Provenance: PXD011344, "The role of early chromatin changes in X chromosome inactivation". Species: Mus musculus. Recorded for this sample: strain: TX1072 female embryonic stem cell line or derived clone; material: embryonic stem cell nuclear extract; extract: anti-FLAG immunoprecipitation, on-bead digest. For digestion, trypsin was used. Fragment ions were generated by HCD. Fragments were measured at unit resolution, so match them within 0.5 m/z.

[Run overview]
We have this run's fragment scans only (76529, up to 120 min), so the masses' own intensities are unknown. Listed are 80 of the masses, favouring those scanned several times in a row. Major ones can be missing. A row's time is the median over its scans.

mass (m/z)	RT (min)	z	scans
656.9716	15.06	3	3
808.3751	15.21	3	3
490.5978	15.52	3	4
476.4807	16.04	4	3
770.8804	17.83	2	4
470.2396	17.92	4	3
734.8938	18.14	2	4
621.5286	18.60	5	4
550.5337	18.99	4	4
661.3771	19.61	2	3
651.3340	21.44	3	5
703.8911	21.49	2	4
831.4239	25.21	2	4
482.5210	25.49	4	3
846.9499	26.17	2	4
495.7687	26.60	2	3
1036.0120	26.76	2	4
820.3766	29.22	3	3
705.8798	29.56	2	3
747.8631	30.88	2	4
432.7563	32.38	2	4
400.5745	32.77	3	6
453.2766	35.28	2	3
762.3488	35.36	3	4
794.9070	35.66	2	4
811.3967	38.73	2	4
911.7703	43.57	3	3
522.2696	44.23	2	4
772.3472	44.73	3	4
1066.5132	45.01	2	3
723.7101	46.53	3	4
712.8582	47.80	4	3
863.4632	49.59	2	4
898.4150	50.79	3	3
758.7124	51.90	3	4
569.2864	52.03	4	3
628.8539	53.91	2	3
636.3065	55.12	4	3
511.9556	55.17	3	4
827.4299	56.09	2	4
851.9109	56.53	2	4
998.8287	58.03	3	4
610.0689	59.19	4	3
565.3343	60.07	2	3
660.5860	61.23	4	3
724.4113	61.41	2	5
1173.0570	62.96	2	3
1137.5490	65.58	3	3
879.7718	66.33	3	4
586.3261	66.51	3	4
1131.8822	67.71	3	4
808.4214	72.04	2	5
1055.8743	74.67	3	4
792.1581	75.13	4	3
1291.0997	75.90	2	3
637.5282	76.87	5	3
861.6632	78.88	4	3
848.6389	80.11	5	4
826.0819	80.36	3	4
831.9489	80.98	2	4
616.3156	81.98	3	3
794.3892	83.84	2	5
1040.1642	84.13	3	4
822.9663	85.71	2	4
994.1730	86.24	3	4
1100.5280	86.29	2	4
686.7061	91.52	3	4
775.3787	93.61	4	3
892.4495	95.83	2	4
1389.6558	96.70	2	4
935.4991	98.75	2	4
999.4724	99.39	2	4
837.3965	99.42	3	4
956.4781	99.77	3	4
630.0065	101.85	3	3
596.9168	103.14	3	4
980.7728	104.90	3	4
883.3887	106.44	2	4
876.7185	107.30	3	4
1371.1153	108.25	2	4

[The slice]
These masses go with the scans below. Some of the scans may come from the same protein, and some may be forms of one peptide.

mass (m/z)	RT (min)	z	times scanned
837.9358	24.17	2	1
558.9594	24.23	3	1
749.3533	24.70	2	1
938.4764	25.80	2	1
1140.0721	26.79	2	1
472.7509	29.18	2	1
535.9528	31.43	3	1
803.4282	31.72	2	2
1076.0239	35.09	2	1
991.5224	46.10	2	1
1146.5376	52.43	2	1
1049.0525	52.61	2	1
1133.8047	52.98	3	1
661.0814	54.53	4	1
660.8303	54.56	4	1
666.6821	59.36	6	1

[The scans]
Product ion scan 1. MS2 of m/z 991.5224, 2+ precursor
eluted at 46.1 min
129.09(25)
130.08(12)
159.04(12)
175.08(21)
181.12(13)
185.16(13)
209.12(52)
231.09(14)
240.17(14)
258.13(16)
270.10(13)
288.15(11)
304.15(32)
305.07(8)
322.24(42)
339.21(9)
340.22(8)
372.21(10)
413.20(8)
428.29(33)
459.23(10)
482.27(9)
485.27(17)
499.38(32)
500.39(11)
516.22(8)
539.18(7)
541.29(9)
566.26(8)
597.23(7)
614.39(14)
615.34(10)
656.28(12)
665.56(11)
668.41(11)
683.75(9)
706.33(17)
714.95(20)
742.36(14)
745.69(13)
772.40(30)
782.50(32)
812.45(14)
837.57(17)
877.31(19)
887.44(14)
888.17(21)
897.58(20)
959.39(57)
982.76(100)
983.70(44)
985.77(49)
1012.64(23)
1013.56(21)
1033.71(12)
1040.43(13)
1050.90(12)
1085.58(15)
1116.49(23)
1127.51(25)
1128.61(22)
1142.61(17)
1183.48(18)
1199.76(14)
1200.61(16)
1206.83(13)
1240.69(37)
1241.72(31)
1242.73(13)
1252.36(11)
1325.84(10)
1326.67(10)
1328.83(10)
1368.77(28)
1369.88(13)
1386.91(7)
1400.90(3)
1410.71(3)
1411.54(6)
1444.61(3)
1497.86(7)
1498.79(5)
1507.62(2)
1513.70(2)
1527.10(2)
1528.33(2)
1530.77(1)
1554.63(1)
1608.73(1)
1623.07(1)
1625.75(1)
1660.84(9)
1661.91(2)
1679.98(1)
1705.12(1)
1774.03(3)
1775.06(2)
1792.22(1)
Assigned peaks:
mz,ion
175.08,y1 +R
428.29,y4 +PGV
499.38,y5 +A
782.50,y8 +GLI
897.58,y9 +D
1012.64,y10 +D
1127.51,y11 +D
1240.69,y12 +L
1368.77,y13 +K
1497.86,y14 +E
1660.84,y15 +Y
1774.03,y16 +I
887.44,y16^2+
209.12,b2 +HA
322.24,b3 +I
485.27,b4 +Y
614.39,b5 +E
742.36,b6 +K
1085.58,b9 +LDD
1200.61,b10 +D
482.27,y5-NH3
304.15,b3-H2O
597.23,b5-NH3
837.57,b7-H2O
1183.48,b10-NH3
181.12,a2
982.76,p-H2O^2+
500.39,y5 M+1
1128.61,y11 M+1
1241.72,y12 M+1
1369.88,y13 M+1
1498.79,y14 M+1
1661.91,y15 M+1
1775.06,y16 M+1
Best hit: HAIYEKLDDDGLIAPGVR (0.99)

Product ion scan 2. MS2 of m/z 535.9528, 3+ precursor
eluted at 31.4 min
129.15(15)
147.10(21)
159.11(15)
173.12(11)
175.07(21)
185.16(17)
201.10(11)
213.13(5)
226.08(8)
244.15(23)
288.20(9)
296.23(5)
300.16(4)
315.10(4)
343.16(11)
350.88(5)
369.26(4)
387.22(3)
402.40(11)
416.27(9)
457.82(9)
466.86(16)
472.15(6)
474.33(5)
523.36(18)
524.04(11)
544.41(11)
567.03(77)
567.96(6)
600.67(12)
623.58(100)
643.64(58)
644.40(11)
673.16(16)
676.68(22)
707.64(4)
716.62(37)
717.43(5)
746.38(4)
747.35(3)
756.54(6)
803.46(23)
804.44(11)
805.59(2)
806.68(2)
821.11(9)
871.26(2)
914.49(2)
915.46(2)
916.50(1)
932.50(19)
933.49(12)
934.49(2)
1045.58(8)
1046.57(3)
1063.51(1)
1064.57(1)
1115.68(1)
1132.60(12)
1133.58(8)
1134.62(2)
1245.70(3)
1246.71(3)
Assigned peaks:
mz,ion
416.27,y4
544.41,y5 +K
746.38,y7 +SD
932.50,y9 +EG
466.86,y9^2+
1045.58,y10 +L
523.36,y10^2+
1132.60,y11 +S
567.03,y11^2+
1245.70,y12 +L
623.58,y12^2+
673.16,y13^2+ +V
457.82,y9-H2O^2+
244.15,b3-H2O
343.16,b4-H2O
147.10,a2
175.07,b2 or y1
402.40,y8^2+ or b8^2+
716.62,y14^2+ or b15^2+
803.46,y8 or b8
933.49,y9 M+1
1046.57,y10 M+1
1133.58,y11 M+1
1246.71,y12 M+1
Best hit: SSSVLSLEGSDKGLAR (0.99)

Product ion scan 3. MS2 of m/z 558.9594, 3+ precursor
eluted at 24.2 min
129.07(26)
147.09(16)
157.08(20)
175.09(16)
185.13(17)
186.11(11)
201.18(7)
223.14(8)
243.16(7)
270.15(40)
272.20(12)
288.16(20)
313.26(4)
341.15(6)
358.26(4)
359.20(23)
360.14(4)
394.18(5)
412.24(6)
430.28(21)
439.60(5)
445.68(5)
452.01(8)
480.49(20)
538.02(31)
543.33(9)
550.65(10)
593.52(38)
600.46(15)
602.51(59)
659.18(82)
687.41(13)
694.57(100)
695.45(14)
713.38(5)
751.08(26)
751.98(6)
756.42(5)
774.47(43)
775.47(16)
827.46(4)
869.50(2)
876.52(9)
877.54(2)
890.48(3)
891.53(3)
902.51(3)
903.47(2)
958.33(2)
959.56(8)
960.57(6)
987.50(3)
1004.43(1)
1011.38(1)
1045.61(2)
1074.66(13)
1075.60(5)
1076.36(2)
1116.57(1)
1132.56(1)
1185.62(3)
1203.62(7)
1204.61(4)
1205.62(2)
Assigned peaks:
mz,ion
272.20,y2 +PR
430.28,y4 +GT
543.33,y5 +L
600.46,y6 +G
687.41,y7 +S
774.47,y8 +S
902.51,y9 +K
452.01,y9^2+
959.56,y10 +G
480.49,y10^2+
1074.66,y11 +D
538.02,y11^2+
1203.62,y12 +E
602.51,y12^2+
659.18,y13^2+ +I
439.60,y13^3+
694.57,y14^2+ +A
288.16,b3 +SSL
359.20,b4 +A
1075.60,b11
1132.56,b12 +G
412.24,y4-H2O
756.42,y8-H2O
1185.62,y12-H2O
593.52,y12-H2O^2+
270.15,b3-H2O
341.15,b4-H2O
147.09,a2
157.08,b2-H2O or y1-H2O
175.09,b2 or y1
751.08,y15^2+ or b16^2+
360.14,b4 M+1
775.47,y8 M+1
960.57,y10 M+1
1204.61,y12 M+1
Best hit: SSLAIEDGKSSGLGTPR (0.99)

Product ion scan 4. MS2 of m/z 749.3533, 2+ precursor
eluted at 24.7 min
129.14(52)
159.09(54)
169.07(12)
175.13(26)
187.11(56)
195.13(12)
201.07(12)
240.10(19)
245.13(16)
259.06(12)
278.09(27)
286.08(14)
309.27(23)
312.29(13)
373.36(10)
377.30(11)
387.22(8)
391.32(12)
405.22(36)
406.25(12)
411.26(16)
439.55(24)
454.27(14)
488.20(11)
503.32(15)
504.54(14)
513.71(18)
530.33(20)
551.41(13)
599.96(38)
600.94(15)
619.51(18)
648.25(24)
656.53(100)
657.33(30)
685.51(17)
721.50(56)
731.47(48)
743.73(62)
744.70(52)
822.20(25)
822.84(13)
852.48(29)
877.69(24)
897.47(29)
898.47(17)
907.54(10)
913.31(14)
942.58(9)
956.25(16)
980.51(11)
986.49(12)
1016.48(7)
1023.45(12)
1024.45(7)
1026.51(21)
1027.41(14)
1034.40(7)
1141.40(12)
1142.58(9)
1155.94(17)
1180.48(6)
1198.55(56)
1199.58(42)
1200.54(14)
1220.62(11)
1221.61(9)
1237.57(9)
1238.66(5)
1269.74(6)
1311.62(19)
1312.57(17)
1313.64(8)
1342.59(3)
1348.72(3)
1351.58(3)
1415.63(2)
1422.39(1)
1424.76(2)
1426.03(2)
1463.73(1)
Assigned peaks:
mz,ion
175.13,y1 +R
278.09,y2 +C
897.47,y7
1026.51,y8 +E
513.71,y8^2+
1141.40,y9 +D
1198.55,y10 +G
599.96,y10^2+
1311.62,y11 +L
656.53,y11^2+
187.11,b2 +SV
1220.62,b11
1180.48,y10-H2O
169.07,b2-H2O
454.27,b5-H2O
159.09,a2
898.47,y7 M+1
1027.41,y8 M+1
1142.58,y9 M+1
1199.58,y10 M+1
1221.61,b11 M+1
1312.57,y11 M+1
Best hit: SVLGDEKSQFECR (0.99)

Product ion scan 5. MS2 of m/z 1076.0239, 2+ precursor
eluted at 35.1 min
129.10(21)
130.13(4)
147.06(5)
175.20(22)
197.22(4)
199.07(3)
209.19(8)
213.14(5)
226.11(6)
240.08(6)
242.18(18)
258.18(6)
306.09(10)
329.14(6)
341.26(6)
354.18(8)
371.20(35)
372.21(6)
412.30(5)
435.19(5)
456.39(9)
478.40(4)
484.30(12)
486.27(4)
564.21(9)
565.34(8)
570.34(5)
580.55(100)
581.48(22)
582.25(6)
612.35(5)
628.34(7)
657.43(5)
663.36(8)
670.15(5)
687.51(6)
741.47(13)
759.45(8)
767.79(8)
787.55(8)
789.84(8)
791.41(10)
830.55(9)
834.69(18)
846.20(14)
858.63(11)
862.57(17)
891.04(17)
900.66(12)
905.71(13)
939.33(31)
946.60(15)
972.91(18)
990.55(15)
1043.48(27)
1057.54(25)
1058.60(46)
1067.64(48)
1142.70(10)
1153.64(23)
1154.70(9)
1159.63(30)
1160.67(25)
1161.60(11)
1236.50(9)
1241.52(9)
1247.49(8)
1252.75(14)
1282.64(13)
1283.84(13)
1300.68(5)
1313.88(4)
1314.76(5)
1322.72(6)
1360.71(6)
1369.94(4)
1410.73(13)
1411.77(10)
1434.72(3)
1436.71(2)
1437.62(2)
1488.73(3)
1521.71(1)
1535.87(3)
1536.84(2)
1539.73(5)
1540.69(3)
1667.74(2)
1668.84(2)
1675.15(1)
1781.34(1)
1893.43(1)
Assigned peaks:
mz,ion
175.20,y1 +R
306.09,y2 +M
435.19,y3 +E
564.21,y4 +E
663.36,y5 +V
791.41,y6 +Q
862.57,y7 +A
990.55,y8 +Q
1153.64,y9 +Y
1282.64,y10 +E
1410.73,y11 +Q
1539.73,y12 +E
1667.74,y13 +K
834.69,y13^2+
891.04,y14^2+ +I
242.18,b2 +LQ
371.20,b3 +E
484.30,b4 +I
612.35,b5 +K
741.47,b6 +E
1360.71,b11
1488.73,b12 +Q
1521.71,y12-H2O
946.60,y15-H2O^2+
354.18,b3-NH3
456.39,a4
372.21,b3 M+1
1154.70,y9 M+1
1411.77,y11 M+1
1540.69,y12 M+1
1668.84,y13 M+1
Best hit: LQEIKEQEYQAQVEEMR (0.99)

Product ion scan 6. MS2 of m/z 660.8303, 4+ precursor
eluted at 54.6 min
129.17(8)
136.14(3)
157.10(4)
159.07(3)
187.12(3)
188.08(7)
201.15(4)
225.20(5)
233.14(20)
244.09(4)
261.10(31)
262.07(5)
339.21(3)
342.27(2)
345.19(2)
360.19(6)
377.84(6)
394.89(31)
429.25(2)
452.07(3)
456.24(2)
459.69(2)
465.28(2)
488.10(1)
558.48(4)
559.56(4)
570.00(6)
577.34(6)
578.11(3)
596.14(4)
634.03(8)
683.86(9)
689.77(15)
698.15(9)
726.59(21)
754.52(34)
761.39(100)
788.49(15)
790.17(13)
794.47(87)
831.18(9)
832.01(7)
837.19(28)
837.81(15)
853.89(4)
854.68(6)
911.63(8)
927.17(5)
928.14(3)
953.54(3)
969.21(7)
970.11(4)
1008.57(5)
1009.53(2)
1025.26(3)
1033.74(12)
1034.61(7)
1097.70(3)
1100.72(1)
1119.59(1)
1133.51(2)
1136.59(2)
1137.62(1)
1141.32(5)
Assigned peaks:
mz,ion
788.49,y6
394.89,y6^2+
577.34,y9^2+ +LHD
634.03,y10^2+ +L
698.15,y11^2+ +Q
754.52,y12^2+ +L
790.17,y13^2+ +A
911.63,y15^2+ +DK
969.21,y16^2+ +D
1033.74,y17^2+ +E
1097.70,y18^2+ +Q
1141.32,y19^2+ +S
761.39,y19^3+
794.47,y20^3+ +V
837.19,y21^3+ +E
261.10,b2 +ME
360.19,b3 +V
1133.51,b10
927.17,b16^2+
157.10,y1-H2O
1136.59,y9-NH3
831.18,y21-H2O^3+
429.25,b4-H2O
233.14,a2
689.77,y17^3+ or y11-NH3^2+
1137.62,y9-NH3 M+1
Best hit: MEVSQEDDKALQLLHDIREQSR (0.99)

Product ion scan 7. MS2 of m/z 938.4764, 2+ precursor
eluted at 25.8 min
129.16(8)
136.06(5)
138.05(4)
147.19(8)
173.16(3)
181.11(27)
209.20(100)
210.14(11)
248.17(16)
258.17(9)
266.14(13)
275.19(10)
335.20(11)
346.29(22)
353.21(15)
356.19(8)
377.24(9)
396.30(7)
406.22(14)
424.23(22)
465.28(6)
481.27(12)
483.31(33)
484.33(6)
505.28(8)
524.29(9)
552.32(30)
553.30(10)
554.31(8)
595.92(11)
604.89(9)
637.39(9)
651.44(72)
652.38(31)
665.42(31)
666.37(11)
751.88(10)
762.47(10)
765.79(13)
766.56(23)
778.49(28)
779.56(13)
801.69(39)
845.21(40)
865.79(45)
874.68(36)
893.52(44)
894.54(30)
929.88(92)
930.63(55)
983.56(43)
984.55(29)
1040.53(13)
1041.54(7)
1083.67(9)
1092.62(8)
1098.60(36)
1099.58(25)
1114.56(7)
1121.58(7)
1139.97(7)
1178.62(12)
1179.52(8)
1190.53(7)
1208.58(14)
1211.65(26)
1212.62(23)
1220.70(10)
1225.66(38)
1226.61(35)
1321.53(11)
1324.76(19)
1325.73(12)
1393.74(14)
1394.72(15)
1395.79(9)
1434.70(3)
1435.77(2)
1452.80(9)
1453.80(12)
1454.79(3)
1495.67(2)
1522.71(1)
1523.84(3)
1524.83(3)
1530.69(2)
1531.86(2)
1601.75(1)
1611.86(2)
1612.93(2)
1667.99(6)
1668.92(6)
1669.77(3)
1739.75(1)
Assigned peaks:
mz,ion
147.19,y1 +K
275.19,y2 +Q
346.29,y3 +A
483.31,y4 +H
651.44,y6 +PA
983.56,y9 +FGQ
1098.60,y10 +D
1211.65,y11 +L
1324.76,y12 +L
1395.79,y13 +A
1452.80,y14 +G
1523.84,y15 +A
1667.99,y17 +GS
209.20,b2 +HA
266.14,b3 +G
353.21,b4 +S
424.23,b5 +A
481.27,b6 +G
552.32,b7 +A
665.42,b8 +L
778.49,b9 +L
893.52,b10 +D
1040.53,b11 +F
1225.66,b13 +GQ
1393.74,b15 +PA
1601.75,b17 +HA
801.69,b17^2+
865.79,b18^2+ +Q
129.16,y1-H2O
258.17,y2-NH3
465.28,y4-H2O
1434.70,y14-H2O
248.17,b3-H2O
335.20,b4-H2O
406.22,b5-H2O
1208.58,b13-NH3
181.11,a2
396.30,a5
524.29,a7
637.39,a8
762.47,y7-NH3 or y15^2+
929.88,p-H2O^2+
484.33,y4 M+1
553.30,b7 M+1
652.38,y6 M+1
666.37,b8 M+1
894.54,b10 M+1
984.55,y9 M+1
1041.54,b11 M+1
1099.58,y10 M+1
1212.62,y11 M+1
1226.61,b13 M+1
1325.73,y12 M+1
1394.72,b15 M+1
1524.83,y15 M+1
1668.92,y17 M+1
Best hit: HAGSAGALLDFGQPAHAQK (0.99)

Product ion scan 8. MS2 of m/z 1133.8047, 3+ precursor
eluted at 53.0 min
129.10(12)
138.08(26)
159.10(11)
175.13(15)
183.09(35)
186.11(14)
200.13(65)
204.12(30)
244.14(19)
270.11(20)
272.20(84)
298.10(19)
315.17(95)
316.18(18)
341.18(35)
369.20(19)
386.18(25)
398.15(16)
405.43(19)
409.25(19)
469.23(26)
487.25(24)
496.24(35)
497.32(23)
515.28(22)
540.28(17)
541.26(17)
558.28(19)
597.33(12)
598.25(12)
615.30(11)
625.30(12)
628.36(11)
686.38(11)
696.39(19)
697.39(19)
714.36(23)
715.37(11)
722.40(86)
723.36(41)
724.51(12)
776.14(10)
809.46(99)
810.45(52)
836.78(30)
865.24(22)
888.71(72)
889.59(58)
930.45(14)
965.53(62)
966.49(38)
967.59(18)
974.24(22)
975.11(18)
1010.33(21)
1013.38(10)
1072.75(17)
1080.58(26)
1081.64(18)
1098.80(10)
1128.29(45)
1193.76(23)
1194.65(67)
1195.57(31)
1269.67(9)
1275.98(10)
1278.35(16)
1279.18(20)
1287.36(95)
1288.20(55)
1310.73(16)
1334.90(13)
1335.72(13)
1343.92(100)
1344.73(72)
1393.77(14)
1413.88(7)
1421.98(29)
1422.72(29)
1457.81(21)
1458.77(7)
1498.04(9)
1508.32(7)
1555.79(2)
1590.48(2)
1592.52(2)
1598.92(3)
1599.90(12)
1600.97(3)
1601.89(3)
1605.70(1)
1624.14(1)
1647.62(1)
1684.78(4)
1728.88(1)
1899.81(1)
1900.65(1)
Assigned peaks:
mz,ion
175.13,y1 +R
272.20,y2 +P
409.25,y3 +H
496.24,y4 +S
625.30,y5 +E
722.40,y6 +P
809.46,y7 +S
405.43,y7^2+
965.53,y9 +GV
1080.58,y10 +D
1195.57,y11 +D
1310.73,y12 +D
1899.81,y17
1072.75,y19^2+ +ED
1287.36,y22^2+ +WNE
1343.92,y23^2+ +L
1421.98,y25^2+ +GV
200.13,b2 +AQ
315.17,b3 +D
386.18,b4 +A
487.25,b5 +T
244.14,b5^2+
558.28,b6 +A
615.30,b7 +G
714.36,b8 +V
183.09,b2-NH3
298.10,b3-NH3
369.20,b4-NH3
469.23,b5-H2O
540.28,b6-H2O
597.33,b7-H2O
696.39,b8-H2O
686.38,a8
598.25,b7-NH3 or y11^2+
159.10,Imm-W
715.37,b8 M+1
723.36,y6 M+1
810.45,y7 M+1
966.49,y9 M+1
1081.64,y10 M+1
1900.65,y17 M+1
Best hit: AQDATAGVLWNEEDTDEDEDDDGVSPESHPR (0.99)

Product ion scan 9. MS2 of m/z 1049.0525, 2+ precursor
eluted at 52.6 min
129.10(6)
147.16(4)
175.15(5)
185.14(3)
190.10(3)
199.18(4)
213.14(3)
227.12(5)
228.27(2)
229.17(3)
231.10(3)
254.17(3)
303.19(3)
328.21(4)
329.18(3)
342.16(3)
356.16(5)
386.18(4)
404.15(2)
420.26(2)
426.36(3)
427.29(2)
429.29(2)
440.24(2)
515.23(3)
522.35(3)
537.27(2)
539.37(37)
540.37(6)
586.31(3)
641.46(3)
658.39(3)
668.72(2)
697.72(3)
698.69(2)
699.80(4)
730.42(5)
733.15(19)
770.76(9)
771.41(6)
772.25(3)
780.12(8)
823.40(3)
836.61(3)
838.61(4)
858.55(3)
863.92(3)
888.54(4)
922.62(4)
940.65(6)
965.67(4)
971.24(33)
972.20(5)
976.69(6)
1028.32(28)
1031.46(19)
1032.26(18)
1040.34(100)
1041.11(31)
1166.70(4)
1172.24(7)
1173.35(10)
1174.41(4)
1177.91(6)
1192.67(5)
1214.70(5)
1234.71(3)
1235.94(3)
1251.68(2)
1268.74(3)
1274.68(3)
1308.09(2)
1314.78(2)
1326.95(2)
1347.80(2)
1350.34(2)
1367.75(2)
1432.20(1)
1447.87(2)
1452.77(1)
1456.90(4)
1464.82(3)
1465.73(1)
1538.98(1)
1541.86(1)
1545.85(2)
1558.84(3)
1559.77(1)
Assigned peaks:
mz,ion
175.15,y1 +R
426.36,y4 +PGP
539.37,y5 +L
1456.90,y13
922.62,y17^2+
971.24,y18^2+ +P
641.46,b6
1558.84,b14
522.35,y5-NH3
1166.70,b11-NH3
770.76,b14-H2O^2+
129.10,a1
1040.34,p-H2O^2+
540.37,y5 M+1
1559.77,b14 M+1
Best hit: RPGSSRPASWTLFDLPGPR (0.90)

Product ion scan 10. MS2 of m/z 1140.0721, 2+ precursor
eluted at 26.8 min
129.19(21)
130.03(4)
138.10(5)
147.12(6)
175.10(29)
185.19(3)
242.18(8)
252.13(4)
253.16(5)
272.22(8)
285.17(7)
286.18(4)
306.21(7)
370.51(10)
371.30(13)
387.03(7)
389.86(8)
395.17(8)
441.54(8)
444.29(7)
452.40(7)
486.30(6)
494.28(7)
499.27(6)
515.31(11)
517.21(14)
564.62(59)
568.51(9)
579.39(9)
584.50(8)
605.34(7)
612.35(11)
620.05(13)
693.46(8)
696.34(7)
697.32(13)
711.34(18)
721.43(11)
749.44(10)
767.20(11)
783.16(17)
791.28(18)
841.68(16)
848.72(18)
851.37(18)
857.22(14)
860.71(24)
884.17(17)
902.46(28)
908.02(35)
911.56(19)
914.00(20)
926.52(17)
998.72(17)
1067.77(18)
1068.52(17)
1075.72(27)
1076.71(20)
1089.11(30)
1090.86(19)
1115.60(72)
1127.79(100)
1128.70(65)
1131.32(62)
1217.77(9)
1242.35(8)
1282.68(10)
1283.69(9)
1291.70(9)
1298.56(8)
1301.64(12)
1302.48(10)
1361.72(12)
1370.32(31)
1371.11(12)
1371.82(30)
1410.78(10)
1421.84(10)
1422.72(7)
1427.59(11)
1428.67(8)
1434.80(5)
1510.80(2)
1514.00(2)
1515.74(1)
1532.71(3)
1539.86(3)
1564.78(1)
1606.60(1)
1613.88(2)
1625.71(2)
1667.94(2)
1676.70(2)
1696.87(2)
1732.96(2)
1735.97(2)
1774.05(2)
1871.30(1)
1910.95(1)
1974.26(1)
Against scan 5, the neutral mass is about 128.10 Da heavier. Shared peaks include scan 5's y1, y2, y4, y6, y10, y11, y12 and y13. Shifted by that mass: scan 5's b3 to 499.27 (b4 here), b4 to 612.35 (b5 here).
Assigned peaks:
mz,ion
175.10,y1 +R
306.21,y2 +M
564.62,y4 +EE
791.28,y6 +QV
1282.68,y10
1410.78,y11 +Q
1539.86,y12 +E
1667.94,y13 +K
242.18,b2 +KL
499.27,b4 +QE
612.35,b5 +I
851.37,b7-H2O
584.50,a5
1131.32,p-H2O^2+
1283.69,y10 M+1
Best hit: KLQEIKEQEYQAQVEEMR (0.99)

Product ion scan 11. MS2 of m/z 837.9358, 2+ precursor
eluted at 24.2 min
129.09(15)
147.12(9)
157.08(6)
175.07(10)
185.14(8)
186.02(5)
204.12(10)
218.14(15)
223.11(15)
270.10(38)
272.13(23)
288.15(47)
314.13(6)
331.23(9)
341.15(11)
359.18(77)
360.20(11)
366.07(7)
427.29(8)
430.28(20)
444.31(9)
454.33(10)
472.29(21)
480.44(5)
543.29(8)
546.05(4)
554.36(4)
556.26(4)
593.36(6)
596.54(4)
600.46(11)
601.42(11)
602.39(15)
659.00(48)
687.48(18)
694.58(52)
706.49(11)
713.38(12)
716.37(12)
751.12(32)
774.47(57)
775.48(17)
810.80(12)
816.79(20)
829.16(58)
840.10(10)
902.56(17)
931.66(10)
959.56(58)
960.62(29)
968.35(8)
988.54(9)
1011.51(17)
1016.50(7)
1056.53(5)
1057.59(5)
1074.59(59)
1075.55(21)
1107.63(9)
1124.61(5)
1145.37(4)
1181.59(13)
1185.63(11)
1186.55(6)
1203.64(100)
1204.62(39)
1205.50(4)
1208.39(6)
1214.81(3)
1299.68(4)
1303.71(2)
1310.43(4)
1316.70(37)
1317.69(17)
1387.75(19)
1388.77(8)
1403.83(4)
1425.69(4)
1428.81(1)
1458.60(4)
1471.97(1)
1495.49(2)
Same neutral mass as scan 3, in a different charge state and at about the same time. Recurring here: scan 3's y9, y10, y10^2+, y11, y12, y12^2+, y13^2+ and y14^2+.
Assigned peaks:
mz,ion
272.13,y2 +PR
430.28,y4 +GT
543.29,y5 +L
600.46,y6 +G
687.48,y7 +S
774.47,y8 +S
902.56,y9 +K
959.56,y10 +G
480.44,y10^2+
1074.59,y11 +D
1203.64,y12 +E
602.39,y12^2+
1316.70,y13 +I
659.00,y13^2+
1387.75,y14 +A
694.58,y14^2+
288.15,b3 +SSL
359.18,b4 +A
472.29,b5 +I
716.37,b7 +ED
988.54,b10 +GKS
1403.83,b15
1056.53,y11-H2O
1185.63,y12-H2O
593.36,y12-H2O^2+
1299.68,y13-NH3
157.08,b2-H2O
270.10,b3-H2O
341.15,b4-H2O
454.33,b5-H2O
147.12,a2
331.23,a4
444.31,a5
175.07,b2 or y1
751.12,y15^2+ or b16^2+
829.16,p-H2O^2+
360.20,b4 M+1
775.48,y8 M+1
960.62,y10 M+1
1204.62,y12 M+1
1317.69,y13 M+1
1388.77,y14 M+1
Best hit: SSLAIEDGKSSGLGTPR (0.99)

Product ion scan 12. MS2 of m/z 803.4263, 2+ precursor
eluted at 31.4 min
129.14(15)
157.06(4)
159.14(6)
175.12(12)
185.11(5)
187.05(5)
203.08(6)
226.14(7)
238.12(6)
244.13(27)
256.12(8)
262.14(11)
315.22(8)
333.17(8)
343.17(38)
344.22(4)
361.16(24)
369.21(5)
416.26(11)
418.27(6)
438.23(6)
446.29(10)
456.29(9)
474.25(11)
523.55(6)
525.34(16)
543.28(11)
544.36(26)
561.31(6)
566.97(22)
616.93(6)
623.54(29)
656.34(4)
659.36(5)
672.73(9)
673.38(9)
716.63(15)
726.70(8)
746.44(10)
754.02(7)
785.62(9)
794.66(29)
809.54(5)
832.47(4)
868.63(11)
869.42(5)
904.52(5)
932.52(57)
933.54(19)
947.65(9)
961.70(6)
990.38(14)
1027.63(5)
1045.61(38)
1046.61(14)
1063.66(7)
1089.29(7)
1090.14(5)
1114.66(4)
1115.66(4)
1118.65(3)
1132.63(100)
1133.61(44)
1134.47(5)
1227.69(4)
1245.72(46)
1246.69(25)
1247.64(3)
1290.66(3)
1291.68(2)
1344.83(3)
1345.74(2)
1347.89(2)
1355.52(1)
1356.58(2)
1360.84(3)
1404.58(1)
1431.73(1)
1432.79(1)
Same neutral mass as scan 2, at another charge and at about the same time. The peaks in common include that scan's y7, y9, y10, y10^2+, y11, y11^2+, y12 and y12^2+.
Assigned peaks:
mz,ion
416.26,y4
544.36,y5 +K
659.36,y6 +D
746.44,y7 +S
932.52,y9 +EG
1045.61,y10 +L
523.55,y10^2+
1132.63,y11 +S
566.97,y11^2+
1245.72,y12 +L
623.54,y12^2+
1344.83,y13 +V
262.14,b3 +SSS
361.16,b4 +V
474.25,b5 +L
561.31,b6 +S
947.65,b10
1247.64,b13 +DKG
1360.84,b14 +L
1431.73,b15 +A
1027.63,y10-H2O
1114.66,y11-H2O
1227.69,y12-H2O
157.06,b2-H2O
244.13,b3-H2O
343.17,b4-H2O
456.29,b5-H2O
543.28,b6-H2O
656.34,b7-H2O
333.17,a4
446.29,a5
832.47,a9
175.12,b2 or y1
716.63,y14^2+ or b15^2+
794.66,p-H2O^2+
933.54,y9 M+1
1046.61,y10 M+1
1133.61,y11 M+1
1246.69,y12 M+1
1345.74,y13 M+1
1432.79,b15 M+1
Best hit: SSSVLSLEGSDKGLAR (0.99)

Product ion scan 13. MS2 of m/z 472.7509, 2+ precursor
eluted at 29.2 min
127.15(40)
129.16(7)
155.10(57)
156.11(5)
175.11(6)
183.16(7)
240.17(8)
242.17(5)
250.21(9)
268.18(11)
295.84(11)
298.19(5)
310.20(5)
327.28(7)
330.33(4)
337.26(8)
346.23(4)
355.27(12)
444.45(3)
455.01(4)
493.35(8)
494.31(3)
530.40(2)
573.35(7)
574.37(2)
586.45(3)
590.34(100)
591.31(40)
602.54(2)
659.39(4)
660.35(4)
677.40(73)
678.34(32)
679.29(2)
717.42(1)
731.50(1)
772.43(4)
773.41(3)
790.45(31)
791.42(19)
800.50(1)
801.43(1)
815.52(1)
Assigned peaks:
mz,ion
175.11,y1 +R
346.23,y3 +NG
493.35,y4 +F
590.34,y5 +P
295.84,y5^2+
677.40,y6 +S
790.45,y7 +L
444.45,y8^2+ +P
155.10,b2 +GP
268.18,b3 +L
355.27,b4 +S
573.35,y5-NH3
659.39,y6-H2O
660.35,y6-NH3
772.43,y7-H2O
250.21,b3-H2O
337.26,b4-H2O
127.15,a2
240.17,a3
327.28,a4
494.31,y4 M+1
574.37,y5-NH3 M+1
591.31,y5 M+1
678.34,y6 M+1
791.42,y7 M+1
Best hit: GPLSPFNGR (0.99)

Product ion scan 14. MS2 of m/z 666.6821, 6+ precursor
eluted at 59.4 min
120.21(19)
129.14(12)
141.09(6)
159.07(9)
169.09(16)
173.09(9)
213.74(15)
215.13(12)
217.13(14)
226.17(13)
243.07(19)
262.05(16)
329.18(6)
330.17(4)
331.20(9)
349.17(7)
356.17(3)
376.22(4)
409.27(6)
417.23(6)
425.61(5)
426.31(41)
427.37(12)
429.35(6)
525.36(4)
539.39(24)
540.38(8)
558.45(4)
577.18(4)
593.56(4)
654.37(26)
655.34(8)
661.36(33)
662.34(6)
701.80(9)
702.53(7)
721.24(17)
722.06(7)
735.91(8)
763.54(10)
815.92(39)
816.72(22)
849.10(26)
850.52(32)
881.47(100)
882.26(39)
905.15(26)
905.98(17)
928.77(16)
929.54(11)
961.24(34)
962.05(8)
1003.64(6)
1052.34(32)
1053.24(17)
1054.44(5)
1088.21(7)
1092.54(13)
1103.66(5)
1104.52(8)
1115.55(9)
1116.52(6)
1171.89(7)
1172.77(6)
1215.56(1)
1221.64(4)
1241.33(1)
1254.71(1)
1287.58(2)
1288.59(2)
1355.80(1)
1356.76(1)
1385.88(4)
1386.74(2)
Assigned peaks:
mz,ion
329.18,y3 +GPR
426.31,y4 +P
213.74,y4^2+
539.39,y5 +L
654.37,y6 +D
850.52,y15^2+
815.92,y22^3+
849.10,y23^3+ +V
905.15,y25^3+ +AP
928.77,y26^3+ +A
961.24,y27^3+ +P
262.05,b2 +FN
349.17,b3 +S
1115.55,b10
558.45,b10^2+
409.27,y4-NH3
331.20,b3-H2O
881.47,y24^3+ or b8-H2O
120.21,Imm-F
159.07,Imm-W
427.37,y4 M+1
540.38,y5 M+1
655.34,y6 M+1
1116.52,b10 M+1
Best hit: FNSLPKPDSEPAAPVGYKRPGSSRPASWTLFDLPGPR (0.90)

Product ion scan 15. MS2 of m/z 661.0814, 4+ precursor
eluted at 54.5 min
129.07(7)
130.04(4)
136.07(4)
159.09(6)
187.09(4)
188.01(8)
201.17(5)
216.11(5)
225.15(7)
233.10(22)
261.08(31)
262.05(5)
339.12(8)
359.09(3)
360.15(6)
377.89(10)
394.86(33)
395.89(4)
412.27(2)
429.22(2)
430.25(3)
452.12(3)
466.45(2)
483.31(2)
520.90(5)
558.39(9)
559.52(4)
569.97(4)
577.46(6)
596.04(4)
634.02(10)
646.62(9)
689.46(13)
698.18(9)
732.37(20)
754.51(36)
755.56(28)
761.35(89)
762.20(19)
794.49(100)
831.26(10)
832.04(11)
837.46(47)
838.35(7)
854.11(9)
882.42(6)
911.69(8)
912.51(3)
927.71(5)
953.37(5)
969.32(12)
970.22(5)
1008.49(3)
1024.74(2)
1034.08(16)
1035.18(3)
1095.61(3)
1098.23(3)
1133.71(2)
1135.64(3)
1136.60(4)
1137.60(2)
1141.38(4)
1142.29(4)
Assigned peaks:
mz,ion
394.86,y6^2+
577.46,y9^2+ +LHD
634.02,y10^2+ +L
698.18,y11^2+ +Q
754.51,y12^2+ +L
854.11,y14^2+ +KA
911.69,y15^2+ +D
969.32,y16^2+ +D
646.62,y16^3+
732.37,y18^3+ +QE
761.35,y19^3+ +S
794.49,y20^3+ +V
837.46,y21^3+ +E
261.08,b2 +ME
360.15,b3 +V
1135.64,y9-H2O
1136.60,y9-NH3
831.26,y21-H2O^3+
429.22,b4-H2O
233.10,a2
558.39,b10-H2O^2+ or b5-NH3
1137.60,y9-NH3 M+1
Best hit: MEVSQEDDKALQLLHDIREQSR via the M+1 peak (0.80)

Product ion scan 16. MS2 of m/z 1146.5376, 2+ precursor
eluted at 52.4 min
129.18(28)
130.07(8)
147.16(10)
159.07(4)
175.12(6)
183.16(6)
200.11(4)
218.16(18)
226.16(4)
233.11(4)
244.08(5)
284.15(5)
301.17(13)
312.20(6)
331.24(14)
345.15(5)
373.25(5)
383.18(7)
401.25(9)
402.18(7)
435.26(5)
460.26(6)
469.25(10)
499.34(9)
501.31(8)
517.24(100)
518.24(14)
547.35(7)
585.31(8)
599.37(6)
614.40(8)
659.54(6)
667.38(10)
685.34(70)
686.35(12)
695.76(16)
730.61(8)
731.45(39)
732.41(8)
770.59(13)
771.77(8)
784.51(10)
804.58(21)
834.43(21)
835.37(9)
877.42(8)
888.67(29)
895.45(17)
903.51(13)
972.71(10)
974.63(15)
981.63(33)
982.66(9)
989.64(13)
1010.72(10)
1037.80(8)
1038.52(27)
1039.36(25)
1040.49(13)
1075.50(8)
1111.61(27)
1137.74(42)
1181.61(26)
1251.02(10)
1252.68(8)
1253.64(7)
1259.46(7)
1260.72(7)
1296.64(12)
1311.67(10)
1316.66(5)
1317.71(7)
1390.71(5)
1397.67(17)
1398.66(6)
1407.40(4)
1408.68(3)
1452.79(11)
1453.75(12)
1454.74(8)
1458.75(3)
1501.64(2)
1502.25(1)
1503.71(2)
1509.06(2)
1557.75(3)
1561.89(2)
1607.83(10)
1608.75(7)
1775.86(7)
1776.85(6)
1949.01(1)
Assigned peaks:
mz,ion
147.16,y1 +K
218.16,y2 +A
331.24,y3 +I
460.26,y4 +E
547.35,y5 +S
731.45,y7 +PS
834.43,y8 +C
1181.61,y11 +AEF
1296.64,y12 +D
1397.67,y13 +T
1607.83,y15 +PI
804.58,y15^2+
1775.86,y17 +PA
888.67,y17^2+
974.63,y19^2+ +GD
345.15,b3 +TDK
402.18,b4 +G
517.24,b5 +D
614.40,b6 +P
685.34,b7 +A
895.45,b9 +PI
1111.61,b11 +TD
1311.67,b13 +AE
1458.75,b14 +F
129.18,y1-H2O
499.34,b5-H2O
667.38,b7-H2O
877.42,b9-H2O
981.63,y9 or b19^2+
1137.74,p-H2O^2+
518.24,b5 M+1
686.35,b7 M+1
732.41,y7 M+1
835.37,y8 M+1
1398.66,y13 M+1
1608.75,y15 M+1
1776.85,y17 M+1
Best hit: TDKGDPAPITDAEFCPSSEIAK (0.99)

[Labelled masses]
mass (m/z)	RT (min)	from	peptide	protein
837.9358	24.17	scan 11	SSLAIEDGKSSGLGTPR	Plekhg3
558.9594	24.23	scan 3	SSLAIEDGKSSGLGTPR	Plekhg3
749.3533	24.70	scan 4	SVLGDEKSQFECR	Cit
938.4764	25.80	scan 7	HAGSAGALLDFGQPAHAQK	Plekhg3
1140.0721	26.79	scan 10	KLQEIKEQEYQAQVEEMR	Cit
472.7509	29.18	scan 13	GPLSPFNGR	Plekhg3
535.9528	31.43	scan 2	SSSVLSLEGSDKGLAR	Plekhg3
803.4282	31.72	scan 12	SSSVLSLEGSDKGLAR	Plekhg3
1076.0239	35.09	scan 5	LQEIKEQEYQAQVEEMR	Cit
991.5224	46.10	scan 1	HAIYEKLDDDGLIAPGVR	Polr2b
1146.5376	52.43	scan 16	TDKGDPAPITDAEFCPSSEIAK	Plekhg3
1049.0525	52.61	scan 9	RPGSSRPASWTLFDLPGPR	Plekhg3
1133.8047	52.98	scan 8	AQDATAGVLWNEEDTDEDEDDDGVSPESHPR	Nop2
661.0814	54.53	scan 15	MEVSQEDDKALQLLHDIREQSR via the M+1 peak (uncertain)	Cit, if the peptide is right
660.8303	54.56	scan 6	MEVSQEDDKALQLLHDIREQSR	Cit
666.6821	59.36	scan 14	FNSLPKPDSEPAAPVGYKRPGSSRPASWTLFDLPGPR	Plekhg3

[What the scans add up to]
- Scans 2, 3, 7, 9, 11, 12, 13, 14 and 16: 7 peptides of Pleckstrin homology domain-containing family G member 3 (Plekhg3, Q4VAC9). These scans cover residues 73-81, 499-517, 736-752, 757-772 and 878-936 of its 1341 residues.
- Scans 4, 5, 6 and 10: 4 peptides of Citron Rho-interacting kinase (Cit, P49025). These scans cover residues 525-564 and 1089-1101 of its 2055 residues. Scan 15 may belong here too.